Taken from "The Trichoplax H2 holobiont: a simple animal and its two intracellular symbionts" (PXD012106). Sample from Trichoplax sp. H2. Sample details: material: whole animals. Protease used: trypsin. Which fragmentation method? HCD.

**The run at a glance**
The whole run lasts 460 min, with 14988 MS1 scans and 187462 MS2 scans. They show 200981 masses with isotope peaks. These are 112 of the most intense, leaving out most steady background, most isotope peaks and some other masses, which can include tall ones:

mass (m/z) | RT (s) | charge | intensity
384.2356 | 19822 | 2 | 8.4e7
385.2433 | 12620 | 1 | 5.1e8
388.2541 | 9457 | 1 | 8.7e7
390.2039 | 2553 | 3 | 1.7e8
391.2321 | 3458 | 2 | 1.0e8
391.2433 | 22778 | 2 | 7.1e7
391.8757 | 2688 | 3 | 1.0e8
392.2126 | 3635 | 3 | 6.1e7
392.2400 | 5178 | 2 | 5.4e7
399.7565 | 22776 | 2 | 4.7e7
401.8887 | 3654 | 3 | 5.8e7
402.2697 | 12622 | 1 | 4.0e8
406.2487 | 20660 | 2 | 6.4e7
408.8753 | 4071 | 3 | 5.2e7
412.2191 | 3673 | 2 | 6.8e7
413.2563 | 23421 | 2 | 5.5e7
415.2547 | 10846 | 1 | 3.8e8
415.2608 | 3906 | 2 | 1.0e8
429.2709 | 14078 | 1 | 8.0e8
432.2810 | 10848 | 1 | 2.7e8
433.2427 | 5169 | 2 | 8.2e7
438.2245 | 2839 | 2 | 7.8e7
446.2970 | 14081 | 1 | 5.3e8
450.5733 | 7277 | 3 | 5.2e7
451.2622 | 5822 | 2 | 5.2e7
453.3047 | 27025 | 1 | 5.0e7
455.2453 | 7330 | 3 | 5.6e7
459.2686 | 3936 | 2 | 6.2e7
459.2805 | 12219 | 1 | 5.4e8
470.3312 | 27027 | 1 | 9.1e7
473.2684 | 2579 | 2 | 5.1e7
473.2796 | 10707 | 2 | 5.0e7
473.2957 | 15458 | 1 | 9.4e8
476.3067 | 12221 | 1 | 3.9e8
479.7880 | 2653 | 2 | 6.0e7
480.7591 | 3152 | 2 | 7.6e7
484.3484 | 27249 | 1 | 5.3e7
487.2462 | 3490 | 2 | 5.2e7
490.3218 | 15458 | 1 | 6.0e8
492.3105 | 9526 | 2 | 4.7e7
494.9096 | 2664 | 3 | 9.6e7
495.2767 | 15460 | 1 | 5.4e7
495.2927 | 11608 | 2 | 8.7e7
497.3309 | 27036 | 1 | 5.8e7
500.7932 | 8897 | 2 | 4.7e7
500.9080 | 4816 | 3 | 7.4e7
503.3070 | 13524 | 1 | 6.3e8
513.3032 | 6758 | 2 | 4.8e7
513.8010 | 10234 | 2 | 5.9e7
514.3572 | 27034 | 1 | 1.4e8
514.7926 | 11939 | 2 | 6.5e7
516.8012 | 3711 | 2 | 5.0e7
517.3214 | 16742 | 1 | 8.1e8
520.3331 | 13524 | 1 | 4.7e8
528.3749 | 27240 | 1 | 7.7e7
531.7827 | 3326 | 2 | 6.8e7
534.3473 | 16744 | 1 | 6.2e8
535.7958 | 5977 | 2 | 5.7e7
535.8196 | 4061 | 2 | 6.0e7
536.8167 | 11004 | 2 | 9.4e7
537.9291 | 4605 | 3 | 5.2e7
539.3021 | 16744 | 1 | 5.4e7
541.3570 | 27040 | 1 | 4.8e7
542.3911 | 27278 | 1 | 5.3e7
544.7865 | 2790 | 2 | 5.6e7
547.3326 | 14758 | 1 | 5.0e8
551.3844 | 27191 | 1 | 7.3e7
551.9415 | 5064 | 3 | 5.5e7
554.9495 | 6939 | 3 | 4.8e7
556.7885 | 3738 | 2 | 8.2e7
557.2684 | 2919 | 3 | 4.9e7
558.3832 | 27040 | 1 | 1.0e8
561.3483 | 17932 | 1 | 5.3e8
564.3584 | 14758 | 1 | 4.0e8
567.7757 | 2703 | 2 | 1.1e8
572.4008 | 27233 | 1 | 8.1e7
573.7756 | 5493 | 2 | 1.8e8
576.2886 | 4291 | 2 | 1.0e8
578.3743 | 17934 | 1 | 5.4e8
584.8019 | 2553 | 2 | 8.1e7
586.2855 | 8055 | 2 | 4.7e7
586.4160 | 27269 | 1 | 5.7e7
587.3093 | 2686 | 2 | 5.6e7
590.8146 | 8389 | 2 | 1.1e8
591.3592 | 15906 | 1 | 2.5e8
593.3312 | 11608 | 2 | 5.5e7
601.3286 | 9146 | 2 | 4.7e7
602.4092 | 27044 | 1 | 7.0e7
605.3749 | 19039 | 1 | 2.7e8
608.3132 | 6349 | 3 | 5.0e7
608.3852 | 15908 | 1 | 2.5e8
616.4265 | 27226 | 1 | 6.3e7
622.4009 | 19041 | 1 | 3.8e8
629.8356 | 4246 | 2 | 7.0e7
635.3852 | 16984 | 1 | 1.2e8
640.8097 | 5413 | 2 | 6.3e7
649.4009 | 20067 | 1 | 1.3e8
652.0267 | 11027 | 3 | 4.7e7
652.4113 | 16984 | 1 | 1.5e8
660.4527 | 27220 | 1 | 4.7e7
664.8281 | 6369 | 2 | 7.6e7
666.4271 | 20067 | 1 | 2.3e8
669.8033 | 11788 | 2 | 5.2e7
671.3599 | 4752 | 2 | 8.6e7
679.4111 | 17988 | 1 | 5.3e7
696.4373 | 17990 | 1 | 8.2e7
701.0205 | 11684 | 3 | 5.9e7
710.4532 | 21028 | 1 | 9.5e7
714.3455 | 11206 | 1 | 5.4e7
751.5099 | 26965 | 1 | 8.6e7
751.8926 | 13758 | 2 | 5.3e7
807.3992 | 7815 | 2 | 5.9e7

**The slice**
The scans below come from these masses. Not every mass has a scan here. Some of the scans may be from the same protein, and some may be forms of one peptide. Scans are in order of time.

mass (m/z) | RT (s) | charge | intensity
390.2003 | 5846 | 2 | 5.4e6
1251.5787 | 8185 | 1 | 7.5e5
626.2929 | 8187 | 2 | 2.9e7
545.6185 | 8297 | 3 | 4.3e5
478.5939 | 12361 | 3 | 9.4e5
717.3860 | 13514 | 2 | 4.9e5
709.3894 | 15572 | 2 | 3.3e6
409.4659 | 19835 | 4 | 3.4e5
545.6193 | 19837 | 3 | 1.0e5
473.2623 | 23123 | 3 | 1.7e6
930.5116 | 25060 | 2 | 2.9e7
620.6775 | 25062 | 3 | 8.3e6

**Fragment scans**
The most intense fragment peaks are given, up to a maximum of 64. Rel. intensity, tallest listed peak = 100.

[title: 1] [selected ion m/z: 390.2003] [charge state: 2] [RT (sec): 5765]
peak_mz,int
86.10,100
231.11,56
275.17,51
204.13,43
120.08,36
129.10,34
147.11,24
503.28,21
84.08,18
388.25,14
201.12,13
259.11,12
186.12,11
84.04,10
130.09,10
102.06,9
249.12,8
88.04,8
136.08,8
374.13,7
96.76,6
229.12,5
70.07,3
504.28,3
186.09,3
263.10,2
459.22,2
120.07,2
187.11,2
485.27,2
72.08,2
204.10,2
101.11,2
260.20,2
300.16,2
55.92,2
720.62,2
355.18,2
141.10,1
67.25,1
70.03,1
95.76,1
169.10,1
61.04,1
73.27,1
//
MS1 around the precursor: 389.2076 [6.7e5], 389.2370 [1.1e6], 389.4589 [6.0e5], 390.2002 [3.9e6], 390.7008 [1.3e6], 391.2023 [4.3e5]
Assigned peaks:
mz,ion
147.11,y1 +K
204.13,y2 +G
275.17,y3 +A
388.25,y4 +L
503.28,y5 +D
129.10,y1-H2O
130.09,y1-NH3
186.12,y2-H2O
187.11,y2-NH3
485.27,y5-H2O
259.11,b2-H2O
374.13,b3-H2O
102.06,a1
249.12,a2
201.12,int. DL-CO
229.12,int. DL
263.10,int. FD
300.16,int. DLA
84.04,imm. E-H2O
84.08,imm. K-NH3
86.10,imm. L/I
88.04,imm. D
101.11,imm. K
120.08,imm. F
Peptide call: EFDLAGK, probability 0.95

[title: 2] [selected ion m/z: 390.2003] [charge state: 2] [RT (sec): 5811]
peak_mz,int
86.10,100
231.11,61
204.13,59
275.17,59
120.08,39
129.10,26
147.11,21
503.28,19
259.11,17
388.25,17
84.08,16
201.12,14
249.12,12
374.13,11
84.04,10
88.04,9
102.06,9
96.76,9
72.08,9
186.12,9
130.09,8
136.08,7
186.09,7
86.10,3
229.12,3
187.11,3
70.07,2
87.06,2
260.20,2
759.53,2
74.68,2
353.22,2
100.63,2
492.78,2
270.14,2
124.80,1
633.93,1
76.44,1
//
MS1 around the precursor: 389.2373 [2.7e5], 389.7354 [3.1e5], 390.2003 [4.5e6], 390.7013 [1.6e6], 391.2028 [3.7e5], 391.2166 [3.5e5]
Same precursor as scan 1. The peaks in common include scan 1's y1, y2, y3, y4 and y5.
Assigned peaks:
mz,ion
147.11,y1 +K
204.13,y2 +G
275.17,y3 +A
388.25,y4 +L
503.28,y5 +D
129.10,y1-H2O
130.09,y1-NH3
186.12,y2-H2O
187.11,y2-NH3
259.11,b2-H2O
374.13,b3-H2O
102.06,a1
249.12,a2
201.12,int. DL-CO
229.12,int. DL
84.04,imm. E-H2O
84.08,imm. K-NH3
86.10,imm. L/I
88.04,imm. D
120.08,imm. F
Peptide call: EFDLAGK, probability 0.95

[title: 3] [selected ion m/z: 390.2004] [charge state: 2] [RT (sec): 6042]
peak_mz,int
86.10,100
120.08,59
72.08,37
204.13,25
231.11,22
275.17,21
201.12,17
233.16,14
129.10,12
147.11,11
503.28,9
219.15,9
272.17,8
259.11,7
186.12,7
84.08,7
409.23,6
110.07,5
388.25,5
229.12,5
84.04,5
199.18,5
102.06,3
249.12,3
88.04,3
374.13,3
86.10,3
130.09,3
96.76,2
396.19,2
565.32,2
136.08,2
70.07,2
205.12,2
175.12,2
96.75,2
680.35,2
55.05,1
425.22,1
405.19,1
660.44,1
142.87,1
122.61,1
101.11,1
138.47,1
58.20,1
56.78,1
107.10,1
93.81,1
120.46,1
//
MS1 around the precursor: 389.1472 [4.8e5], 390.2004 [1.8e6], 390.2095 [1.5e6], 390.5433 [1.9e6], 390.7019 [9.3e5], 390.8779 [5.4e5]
Same precursor as scan 1, but 5 min later. Recurring here: that scan's y1, y2, y3, y4 and y5.
Assigned peaks:
mz,ion
147.11,y1 +K
204.13,y2 +G
275.17,y3 +A
388.25,y4 +L
503.28,y5 +D
129.10,y1-H2O
130.09,y1-NH3
186.12,y2-H2O
259.11,b2-H2O
374.13,b3-H2O
102.06,a1
249.12,a2
201.12,int. DL-CO
229.12,int. DL
84.04,imm. E-H2O
84.08,imm. K-NH3
86.10,imm. L/I
88.04,imm. D
101.11,imm. K
120.08,imm. F
Peptide call: EFDLAGK, probability 0.95

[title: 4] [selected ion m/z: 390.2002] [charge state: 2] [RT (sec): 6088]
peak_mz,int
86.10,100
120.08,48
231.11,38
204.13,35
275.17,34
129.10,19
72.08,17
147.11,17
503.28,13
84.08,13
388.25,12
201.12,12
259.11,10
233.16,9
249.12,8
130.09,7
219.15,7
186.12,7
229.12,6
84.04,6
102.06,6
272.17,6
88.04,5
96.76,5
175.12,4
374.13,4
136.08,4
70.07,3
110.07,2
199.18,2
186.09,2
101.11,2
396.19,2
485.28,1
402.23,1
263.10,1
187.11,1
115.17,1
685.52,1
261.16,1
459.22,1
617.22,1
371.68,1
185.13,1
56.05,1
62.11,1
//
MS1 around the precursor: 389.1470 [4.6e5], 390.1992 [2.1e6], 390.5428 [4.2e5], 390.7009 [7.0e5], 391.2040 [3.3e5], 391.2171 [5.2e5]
Same precursor as scan 1, but 5 min later. Shared peaks include scan 1's y1, y2, y3, y4 and y5.
Assigned peaks:
mz,ion
147.11,y1 +K
204.13,y2 +G
275.17,y3 +A
388.25,y4 +L
503.28,y5 +D
129.10,y1-H2O
130.09,y1-NH3
186.12,y2-H2O
187.11,y2-NH3
485.28,y5-H2O
259.11,b2-H2O
374.13,b3-H2O
102.06,a1
249.12,a2
185.13,int. LA
201.12,int. DL-CO
229.12,int. DL
263.10,int. FD
84.04,imm. E-H2O
84.08,imm. K-NH3
86.10,imm. L/I
88.04,imm. D
101.11,imm. K
120.08,imm. F
Peptide call: EFDLAGK, probability 0.95

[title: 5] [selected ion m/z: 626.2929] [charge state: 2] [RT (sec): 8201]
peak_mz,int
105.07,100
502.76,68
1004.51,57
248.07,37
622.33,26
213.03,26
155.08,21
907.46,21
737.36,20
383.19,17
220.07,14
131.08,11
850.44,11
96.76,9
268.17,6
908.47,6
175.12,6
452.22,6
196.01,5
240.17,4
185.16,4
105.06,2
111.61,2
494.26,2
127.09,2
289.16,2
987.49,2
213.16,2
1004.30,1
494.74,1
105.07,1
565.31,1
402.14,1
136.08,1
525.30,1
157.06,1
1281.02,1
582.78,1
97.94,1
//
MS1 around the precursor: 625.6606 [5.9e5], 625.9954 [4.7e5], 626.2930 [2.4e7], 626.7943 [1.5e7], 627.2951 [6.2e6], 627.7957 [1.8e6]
Assigned peaks:
mz,ion
175.12,y1 +R
289.16,y2 +N
452.22,y3 +Y
565.31,y4 +L
622.33,y5 +G
737.36,y6 +D
850.44,y7 +L
907.46,y8 +G
1004.51,y9 +P
502.76,y9^2+
582.78,y10^2+ +C[+57.0215]
248.07,b2 +SC[+57.0215]
402.14,b4 +PG
987.49,y9-NH3
220.07,a2
127.09,int. PG-CO
155.08,int. PG
268.17,int. PGL
383.19,int. PGLD
136.08,imm. Y
Peptide call: SC[+57.0215]PGLDGLYNR, probability 0.99

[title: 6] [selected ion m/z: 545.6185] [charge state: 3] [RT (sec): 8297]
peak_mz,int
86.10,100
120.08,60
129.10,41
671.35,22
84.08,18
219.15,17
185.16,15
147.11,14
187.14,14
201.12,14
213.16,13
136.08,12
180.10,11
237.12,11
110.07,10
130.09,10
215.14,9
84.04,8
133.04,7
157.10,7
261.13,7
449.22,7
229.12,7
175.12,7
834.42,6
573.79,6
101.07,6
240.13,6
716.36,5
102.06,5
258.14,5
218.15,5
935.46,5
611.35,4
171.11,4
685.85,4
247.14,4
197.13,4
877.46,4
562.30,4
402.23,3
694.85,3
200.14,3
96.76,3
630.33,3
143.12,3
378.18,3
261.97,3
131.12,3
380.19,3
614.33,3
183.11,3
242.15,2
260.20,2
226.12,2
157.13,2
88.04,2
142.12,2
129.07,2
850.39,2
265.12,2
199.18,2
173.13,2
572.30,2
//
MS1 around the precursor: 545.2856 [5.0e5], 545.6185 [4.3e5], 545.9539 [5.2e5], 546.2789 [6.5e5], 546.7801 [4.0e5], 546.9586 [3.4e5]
Assigned peaks:
mz,ion
147.11,y1 +K
218.15,y2 +A
378.18,y3 +C[+57.0215]
449.22,y4 +A
562.30,y5 +I
850.39,y7 +C[+57.0215]Q
215.14,b2 +LT
572.30,b5 +NKD
129.10,y1-H2O
130.09,y1-NH3
200.14,y2-H2O
201.12,y2-NH3
197.13,b2-H2O
187.14,a2
84.04,imm. Q-NH3
84.08,imm. K-NH3
86.10,imm. L/I
88.04,imm. D
101.07,imm. Q
133.04,imm. C(cam)
Peptide call: LTNKDVIC[+57.0215]QIAC[+57.0215]AK selected as M+1, probability 0.90
Probably mixed in: GVTYGYLYR, 2+, precursor 546.28. Ions: b2 157.10, y1 175.12, b3 258.14, y4 614.33, y5 671.35, y6 834.42, y7 935.46

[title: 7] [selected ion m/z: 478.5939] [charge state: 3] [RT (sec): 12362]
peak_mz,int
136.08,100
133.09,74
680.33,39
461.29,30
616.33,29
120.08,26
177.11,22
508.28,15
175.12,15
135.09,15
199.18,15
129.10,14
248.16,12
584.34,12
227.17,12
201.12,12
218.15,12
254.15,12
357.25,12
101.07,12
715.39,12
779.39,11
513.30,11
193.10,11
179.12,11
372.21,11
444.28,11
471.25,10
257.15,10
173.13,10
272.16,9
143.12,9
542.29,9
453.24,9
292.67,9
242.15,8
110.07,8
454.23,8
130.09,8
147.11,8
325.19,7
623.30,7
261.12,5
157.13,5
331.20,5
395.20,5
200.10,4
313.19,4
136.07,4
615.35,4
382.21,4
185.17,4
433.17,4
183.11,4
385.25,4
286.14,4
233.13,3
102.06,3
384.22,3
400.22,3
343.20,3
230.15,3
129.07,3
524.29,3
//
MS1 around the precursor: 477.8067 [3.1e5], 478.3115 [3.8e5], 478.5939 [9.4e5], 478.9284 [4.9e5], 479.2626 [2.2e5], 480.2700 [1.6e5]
Assigned peaks:
mz,ion
147.11,y1 +K
248.16,y2 +T
395.20,y3 +M[+15.9949]
508.28,y4 +L
623.30,y5 +D
680.33,y6 +G
779.39,y7 +V
201.12,b2 +IS
272.16,b3 +A
385.25,b4 +I
513.30,b5 +Q
584.34,b6 +A
129.10,y1-H2O
130.09,y1-NH3
230.15,y2-H2O
331.20,y3-CH4SO
444.28,y4-CH4SO
616.33,y6-CH4SO
715.39,y7-CH4SO
183.11,b2-H2O
254.15,b3-H2O
173.13,a2
357.25,a4
242.15,int. AAV
286.14,int. GDL
313.19,int. AIQ
384.22,int. AIQA
400.22,int. SAIQ
433.17,int. GDLM[+15.9949]
101.07,imm. Q
Peptide call: ISAIQAAVGDLM[+15.9949]TK, probability 0.99

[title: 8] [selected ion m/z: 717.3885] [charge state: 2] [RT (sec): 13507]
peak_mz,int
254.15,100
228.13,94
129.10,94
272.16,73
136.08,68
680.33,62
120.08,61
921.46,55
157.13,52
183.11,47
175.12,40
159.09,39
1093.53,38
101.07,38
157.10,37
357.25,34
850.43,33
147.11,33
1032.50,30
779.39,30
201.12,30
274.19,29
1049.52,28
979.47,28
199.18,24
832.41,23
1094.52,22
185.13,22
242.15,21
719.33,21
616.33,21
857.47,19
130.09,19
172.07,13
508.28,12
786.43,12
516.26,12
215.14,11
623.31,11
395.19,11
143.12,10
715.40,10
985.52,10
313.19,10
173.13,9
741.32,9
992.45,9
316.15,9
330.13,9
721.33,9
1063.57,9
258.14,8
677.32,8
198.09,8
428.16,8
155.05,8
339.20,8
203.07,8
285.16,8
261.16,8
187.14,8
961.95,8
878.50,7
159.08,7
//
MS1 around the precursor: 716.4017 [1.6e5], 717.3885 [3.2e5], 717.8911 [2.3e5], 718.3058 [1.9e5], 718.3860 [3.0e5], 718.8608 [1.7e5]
Same neutral mass as scan 7, at another charge, but 19 min later. Recurring here: that scan's b2, b3, y1, y3, y4, y5, y6 and y7.
Assigned peaks:
mz,ion
147.11,y1 +K
395.19,y3 +M[+15.9949]T
508.28,y4 +L
623.31,y5 +D
680.33,y6 +G
779.39,y7 +V
850.43,y8 +A
921.46,y9 +A
1049.52,y10 +Q
201.12,b2 +IS
272.16,b3 +A
129.10,y1-H2O
130.09,y1-NH3
616.33,y6-CH4SO
715.40,y7-CH4SO
786.43,y8-CH4SO
832.41,y8-H2O
857.47,y9-CH4SO
985.52,y10-CH4SO
1032.50,y10-NH3
516.26,y10-H2O^2+
183.11,b2-H2O
254.15,b3-H2O
173.13,a2
228.13,int. AVG
242.15,int. AAV
313.19,int. AIQ
101.07,imm. Q
Peptide call: ISAIQAAVGDLM[+15.9949]TK, probability 0.99

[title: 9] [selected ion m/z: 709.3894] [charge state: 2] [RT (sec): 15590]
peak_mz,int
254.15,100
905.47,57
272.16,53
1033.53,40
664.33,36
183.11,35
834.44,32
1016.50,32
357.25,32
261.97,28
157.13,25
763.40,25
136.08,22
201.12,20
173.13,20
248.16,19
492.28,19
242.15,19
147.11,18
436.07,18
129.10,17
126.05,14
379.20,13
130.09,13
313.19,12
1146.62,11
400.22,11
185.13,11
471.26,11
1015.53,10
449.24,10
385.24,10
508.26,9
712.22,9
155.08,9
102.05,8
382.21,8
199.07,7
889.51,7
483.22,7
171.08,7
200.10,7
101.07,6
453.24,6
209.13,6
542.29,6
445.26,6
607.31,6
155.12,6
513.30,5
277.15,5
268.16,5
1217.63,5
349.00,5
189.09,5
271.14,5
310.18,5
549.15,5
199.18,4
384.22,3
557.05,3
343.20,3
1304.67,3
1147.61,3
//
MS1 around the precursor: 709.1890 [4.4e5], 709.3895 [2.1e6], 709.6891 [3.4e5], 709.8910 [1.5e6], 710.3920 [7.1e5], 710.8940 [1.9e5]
Relative to scan 7, this peptide measures about 16.00 Da lighter. The peaks in common include scan 7's b2, b3, b4, b5, y1 and y2. Moved by the same mass: scan 7's y3 to 379.20, y4 to 492.28, y5 to 607.31, y6 to 664.33, y7 to 763.40.
Assigned peaks:
mz,ion
147.11,y1 +K
248.16,y2 +T
379.20,y3 +M
492.28,y4 +L
607.31,y5 +D
664.33,y6 +G
763.40,y7 +V
382.21,y7^2+
834.44,y8 +A
905.47,y9 +A
453.24,y9^2+
1033.53,y10 +Q
1146.62,y11 +I
201.12,b2 +IS
272.16,b3 +A
385.24,b4 +I
513.30,b5 +Q
129.10,y1-H2O
130.09,y1-NH3
1015.53,y10-H2O
1016.50,y10-NH3
508.26,y10-H2O^2+
183.11,b2-H2O
254.15,b3-H2O
173.13,a2
357.25,a4
157.13,int. AI-CO
185.13,int. AI
200.10,int. QA
242.15,int. IQ
271.14,int. QAA
313.19,int. AIQ
384.22,int. AIQA
400.22,int. SAIQ
101.07,imm. Q
Peptide call: ISAIQAAVGDLMTK, probability 0.99

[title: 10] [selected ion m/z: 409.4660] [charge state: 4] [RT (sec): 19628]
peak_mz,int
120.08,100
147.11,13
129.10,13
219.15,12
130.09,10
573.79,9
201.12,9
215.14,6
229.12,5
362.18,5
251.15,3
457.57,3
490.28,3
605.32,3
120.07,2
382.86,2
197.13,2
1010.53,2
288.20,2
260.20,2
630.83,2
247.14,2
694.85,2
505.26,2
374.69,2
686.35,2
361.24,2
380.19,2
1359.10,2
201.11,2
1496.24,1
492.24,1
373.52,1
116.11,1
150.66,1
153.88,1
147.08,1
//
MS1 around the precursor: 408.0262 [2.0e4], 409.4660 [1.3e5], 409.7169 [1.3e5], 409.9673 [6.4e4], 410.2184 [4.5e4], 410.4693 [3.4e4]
Assigned peaks:
mz,ion
147.11,y1 +K
260.20,y2 +I
361.24,y3 +T
490.28,y4 +E
605.32,y5 +D
505.26,y8^2+ +FEK
573.79,y9^2+ +H
382.86,y9^3+
694.85,y11^2+ +EI
247.14,b2 +FV
129.10,y1-H2O
130.09,y1-NH3
686.35,y11-NH3^2+
219.15,a2
197.13,int. TI-H2O
201.12,int. VE-CO
215.14,int. TI
229.12,int. VE
251.15,int. IH
362.18,int. EIH-H2O
380.19,int. EIH
120.08,imm. F
Peptide call: FVEIHFEKDETIK, probability 0.99

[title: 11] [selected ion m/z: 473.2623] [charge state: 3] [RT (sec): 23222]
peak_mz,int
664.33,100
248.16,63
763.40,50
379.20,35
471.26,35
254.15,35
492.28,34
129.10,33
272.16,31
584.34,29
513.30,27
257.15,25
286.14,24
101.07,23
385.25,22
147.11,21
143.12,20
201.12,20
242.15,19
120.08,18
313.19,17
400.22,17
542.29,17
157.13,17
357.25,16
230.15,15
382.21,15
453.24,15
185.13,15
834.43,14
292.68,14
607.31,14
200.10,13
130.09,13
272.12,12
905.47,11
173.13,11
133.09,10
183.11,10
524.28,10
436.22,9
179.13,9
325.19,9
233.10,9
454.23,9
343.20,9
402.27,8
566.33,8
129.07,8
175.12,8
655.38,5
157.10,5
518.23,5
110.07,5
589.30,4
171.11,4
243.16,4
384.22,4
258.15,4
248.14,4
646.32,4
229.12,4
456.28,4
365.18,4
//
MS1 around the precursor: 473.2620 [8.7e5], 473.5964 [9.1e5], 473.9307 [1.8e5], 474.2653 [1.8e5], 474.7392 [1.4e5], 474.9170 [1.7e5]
Same neutral mass as scan 9, in a different charge state, but 127 min later. Recurring here: that scan's y4, y5, y6, y7, y7^2+, y8, y9 and y9^2+.
Assigned peaks:
mz,ion
147.11,y1 +K
248.16,y2 +T
379.20,y3 +M
492.28,y4 +L
607.31,y5 +D
664.33,y6 +G
763.40,y7 +V
382.21,y7^2+
834.43,y8 +A
905.47,y9 +A
453.24,y9^2+
201.12,b2 +IS
272.16,b3 +A
385.25,b4 +I
513.30,b5 +Q
584.34,b6 +A
655.38,b7 +A
129.10,y1-H2O
130.09,y1-NH3
230.15,y2-H2O
589.30,y5-H2O
646.32,y6-H2O
183.11,b2-H2O
254.15,b3-H2O
566.33,b6-H2O
173.13,a2
357.25,a4
143.12,int. AV-CO
157.10,int. VG
157.13,int. AI-CO
171.11,int. AV
185.13,int. AI
200.10,int. QA
229.12,int. DL
233.10,int. MT
242.15,int. IQ
272.12,int. VGD
286.14,int. GDL
313.19,int. AIQ
384.22,int. AIQA
400.22,int. SAIQ
101.07,imm. Q
Peptide call: ISAIQAAVGDLMTK, probability 0.99

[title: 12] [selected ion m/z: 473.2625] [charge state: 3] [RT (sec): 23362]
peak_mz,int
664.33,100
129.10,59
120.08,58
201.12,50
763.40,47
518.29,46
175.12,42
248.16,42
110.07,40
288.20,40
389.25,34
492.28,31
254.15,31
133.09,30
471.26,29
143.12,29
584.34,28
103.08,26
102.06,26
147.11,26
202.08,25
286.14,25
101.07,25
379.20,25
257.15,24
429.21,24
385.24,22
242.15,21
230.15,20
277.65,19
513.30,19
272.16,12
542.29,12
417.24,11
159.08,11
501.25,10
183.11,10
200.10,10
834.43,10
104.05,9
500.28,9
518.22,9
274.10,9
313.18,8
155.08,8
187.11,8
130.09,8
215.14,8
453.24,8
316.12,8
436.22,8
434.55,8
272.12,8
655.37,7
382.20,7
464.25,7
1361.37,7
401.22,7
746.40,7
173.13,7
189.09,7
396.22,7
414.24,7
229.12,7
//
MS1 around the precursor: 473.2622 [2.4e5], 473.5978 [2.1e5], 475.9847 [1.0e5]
The same precursor as scan 11, but 2 min later. Shared peaks include that scan's y2, y3, y4, y6, y7, y7^2+, y8 and y9^2+.
Assigned peaks:
mz,ion
147.11,y1 +K
248.16,y2 +T
379.20,y3 +M
492.28,y4 +L
664.33,y6 +GD
763.40,y7 +V
382.20,y7^2+
834.43,y8 +A
453.24,y9^2+ +A
201.12,b2 +IS
272.16,b3 +A
385.24,b4 +I
513.30,b5 +Q
584.34,b6 +A
655.37,b7 +A
129.10,y1-H2O
130.09,y1-NH3
230.15,y2-H2O
183.11,b2-H2O
254.15,b3-H2O
173.13,a2
242.15,int. AAV
272.12,int. VGD
286.14,int. GDL
313.18,int. AIQ
101.07,imm. Q
104.05,imm. M
Peptide call: ISAIQAAVGDLMTK, probability 0.99

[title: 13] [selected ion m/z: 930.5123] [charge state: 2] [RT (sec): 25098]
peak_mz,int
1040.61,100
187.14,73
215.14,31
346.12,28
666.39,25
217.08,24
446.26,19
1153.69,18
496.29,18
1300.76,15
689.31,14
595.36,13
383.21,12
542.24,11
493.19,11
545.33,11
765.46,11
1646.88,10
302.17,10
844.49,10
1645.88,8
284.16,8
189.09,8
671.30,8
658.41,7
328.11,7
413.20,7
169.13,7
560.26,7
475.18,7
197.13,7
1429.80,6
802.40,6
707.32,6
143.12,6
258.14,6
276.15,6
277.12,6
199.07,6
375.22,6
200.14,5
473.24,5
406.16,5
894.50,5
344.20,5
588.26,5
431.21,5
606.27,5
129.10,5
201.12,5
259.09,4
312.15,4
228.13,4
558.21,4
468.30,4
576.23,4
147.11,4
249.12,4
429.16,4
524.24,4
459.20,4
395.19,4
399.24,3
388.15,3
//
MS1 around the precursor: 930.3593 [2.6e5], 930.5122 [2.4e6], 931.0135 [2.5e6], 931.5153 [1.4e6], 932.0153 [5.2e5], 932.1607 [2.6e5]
Assigned peaks:
mz,ion
147.11,y1 +K
276.15,y2 +E
375.22,y3 +V
446.26,y4 +A
545.33,y5 +V
658.41,y6 +L
844.49,y7 +W
1040.61,y9 +PV
1153.69,y10 +L
1300.76,y11 +F
1429.80,y12 +E
1645.88,y14 +SE
215.14,b2 +TL
302.17,b3 +S
431.21,b4 +E
560.26,b5 +E
707.32,b6 +F
129.10,y1-H2O
258.14,y2-H2O
197.13,b2-H2O
284.16,b3-H2O
413.20,b4-H2O
542.24,b5-H2O
689.31,b6-H2O
802.40,b7-H2O
187.14,a2
189.09,int. SE-CO
199.07,int. SE-H2O
201.12,int. LS
217.08,int. SE
249.12,int. EF-CO
277.12,int. EF
328.11,int. SEE-H2O
346.12,int. SEE
383.21,int. PVW
388.15,int. EEF-H2O
399.24,int. VWL
406.16,int. EEF
459.20,int. LSEE
493.19,int. SEEF
496.29,int. LPVW
595.36,int. PVWLV
666.39,int. PVWLVA
1646.88,y14 isotope
Peptide call: TLSEEFLPVWLVAVEK, probability 0.99

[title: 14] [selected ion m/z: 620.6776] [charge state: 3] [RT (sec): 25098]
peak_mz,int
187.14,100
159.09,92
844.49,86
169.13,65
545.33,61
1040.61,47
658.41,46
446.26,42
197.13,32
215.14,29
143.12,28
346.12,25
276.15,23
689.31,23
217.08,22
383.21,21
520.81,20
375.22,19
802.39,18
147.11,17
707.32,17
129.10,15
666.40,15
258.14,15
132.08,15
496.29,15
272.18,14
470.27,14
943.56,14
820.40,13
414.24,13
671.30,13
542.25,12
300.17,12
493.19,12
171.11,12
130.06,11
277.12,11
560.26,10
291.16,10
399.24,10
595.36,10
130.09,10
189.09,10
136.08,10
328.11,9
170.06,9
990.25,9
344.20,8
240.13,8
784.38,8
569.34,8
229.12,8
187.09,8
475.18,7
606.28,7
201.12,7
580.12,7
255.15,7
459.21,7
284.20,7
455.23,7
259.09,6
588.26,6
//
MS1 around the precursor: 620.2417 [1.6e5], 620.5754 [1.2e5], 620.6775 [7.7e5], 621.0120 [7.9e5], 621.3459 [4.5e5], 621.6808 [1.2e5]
The same neutral mass as scan 13, at another charge and at about the same time. Shared peaks include scan 13's y1, y2, y3, y4, y5, y6, y7 and y9.
Assigned peaks:
mz,ion
147.11,y1 +K
276.15,y2 +E
375.22,y3 +V
446.26,y4 +A
545.33,y5 +V
658.41,y6 +L
844.49,y7 +W
943.56,y8 +V
1040.61,y9 +P
520.81,y9^2+
215.14,b2 +TL
560.26,b5 +SEE
707.32,b6 +F
820.40,b7 +L
129.10,y1-H2O
130.09,y1-NH3
258.14,y2-H2O
414.24,y7-NH3^2+
197.13,b2-H2O
542.25,b5-H2O
689.31,b6-H2O
802.39,b7-H2O
187.14,a2
143.12,int. VA-CO
171.11,int. VA
189.09,int. SE-CO
201.12,int. LS
217.08,int. SE
229.12,int. VE
259.09,int. EE
272.18,int. WL-CO
277.12,int. EF
284.20,int. LVA
300.17,int. WL
328.11,int. SEE-H2O
346.12,int. SEE
383.21,int. PVW
399.24,int. VWL
470.27,int. WLVA
493.19,int. SEEF
496.29,int. LPVW
595.36,int. PVWLV
666.40,int. PVWLVA
159.09,imm. W
Peptide call: TLSEEFLPVWLVAVEK, probability 0.99

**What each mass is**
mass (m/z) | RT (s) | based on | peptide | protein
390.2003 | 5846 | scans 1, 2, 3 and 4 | EFDLAGK | Uncharacterized protein (B3RW70)
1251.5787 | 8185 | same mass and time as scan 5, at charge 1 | SC[+57.0215]PGLDGLYNR | Uncharacterized protein (B3RW70)
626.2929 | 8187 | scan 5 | SC[+57.0215]PGLDGLYNR | Uncharacterized protein (B3RW70)
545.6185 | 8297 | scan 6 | LTNKDVIC[+57.0215]QIAC[+57.0215]AK selected as M+1 | Large ribosomal subunit protein uL18 (B3RNF8)
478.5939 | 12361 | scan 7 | ISAIQAAVGDLM[+15.9949]TK | Uncharacterized protein (B3RW70)
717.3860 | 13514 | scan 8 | ISAIQAAVGDLM[+15.9949]TK | Uncharacterized protein (B3RW70)
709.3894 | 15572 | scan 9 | ISAIQAAVGDLMTK | Uncharacterized protein (B3RW70)
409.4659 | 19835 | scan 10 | FVEIHFEKDETIK | Uncharacterized protein (B3RW70)
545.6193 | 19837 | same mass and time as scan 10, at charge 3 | FVEIHFEKDETIK | Uncharacterized protein (B3RW70)
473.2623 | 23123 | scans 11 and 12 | ISAIQAAVGDLMTK | Uncharacterized protein (B3RW70)
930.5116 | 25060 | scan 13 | TLSEEFLPVWLVAVEK | Uncharacterized protein (B3RW70)
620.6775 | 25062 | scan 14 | TLSEEFLPVWLVAVEK | Uncharacterized protein (B3RW70)

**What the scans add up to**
- Scans 1, 2, 3, 4, 5, 7, 8, 9, 10, 11, 12, 13 and 14: 5 peptides of Uncharacterized protein (TRIADDRAFT_37628, B3RW70, Trichoplax adhaerens). These scans cover residues 76-82, 90-116, 122-137 and 176-186 of its 205 residues.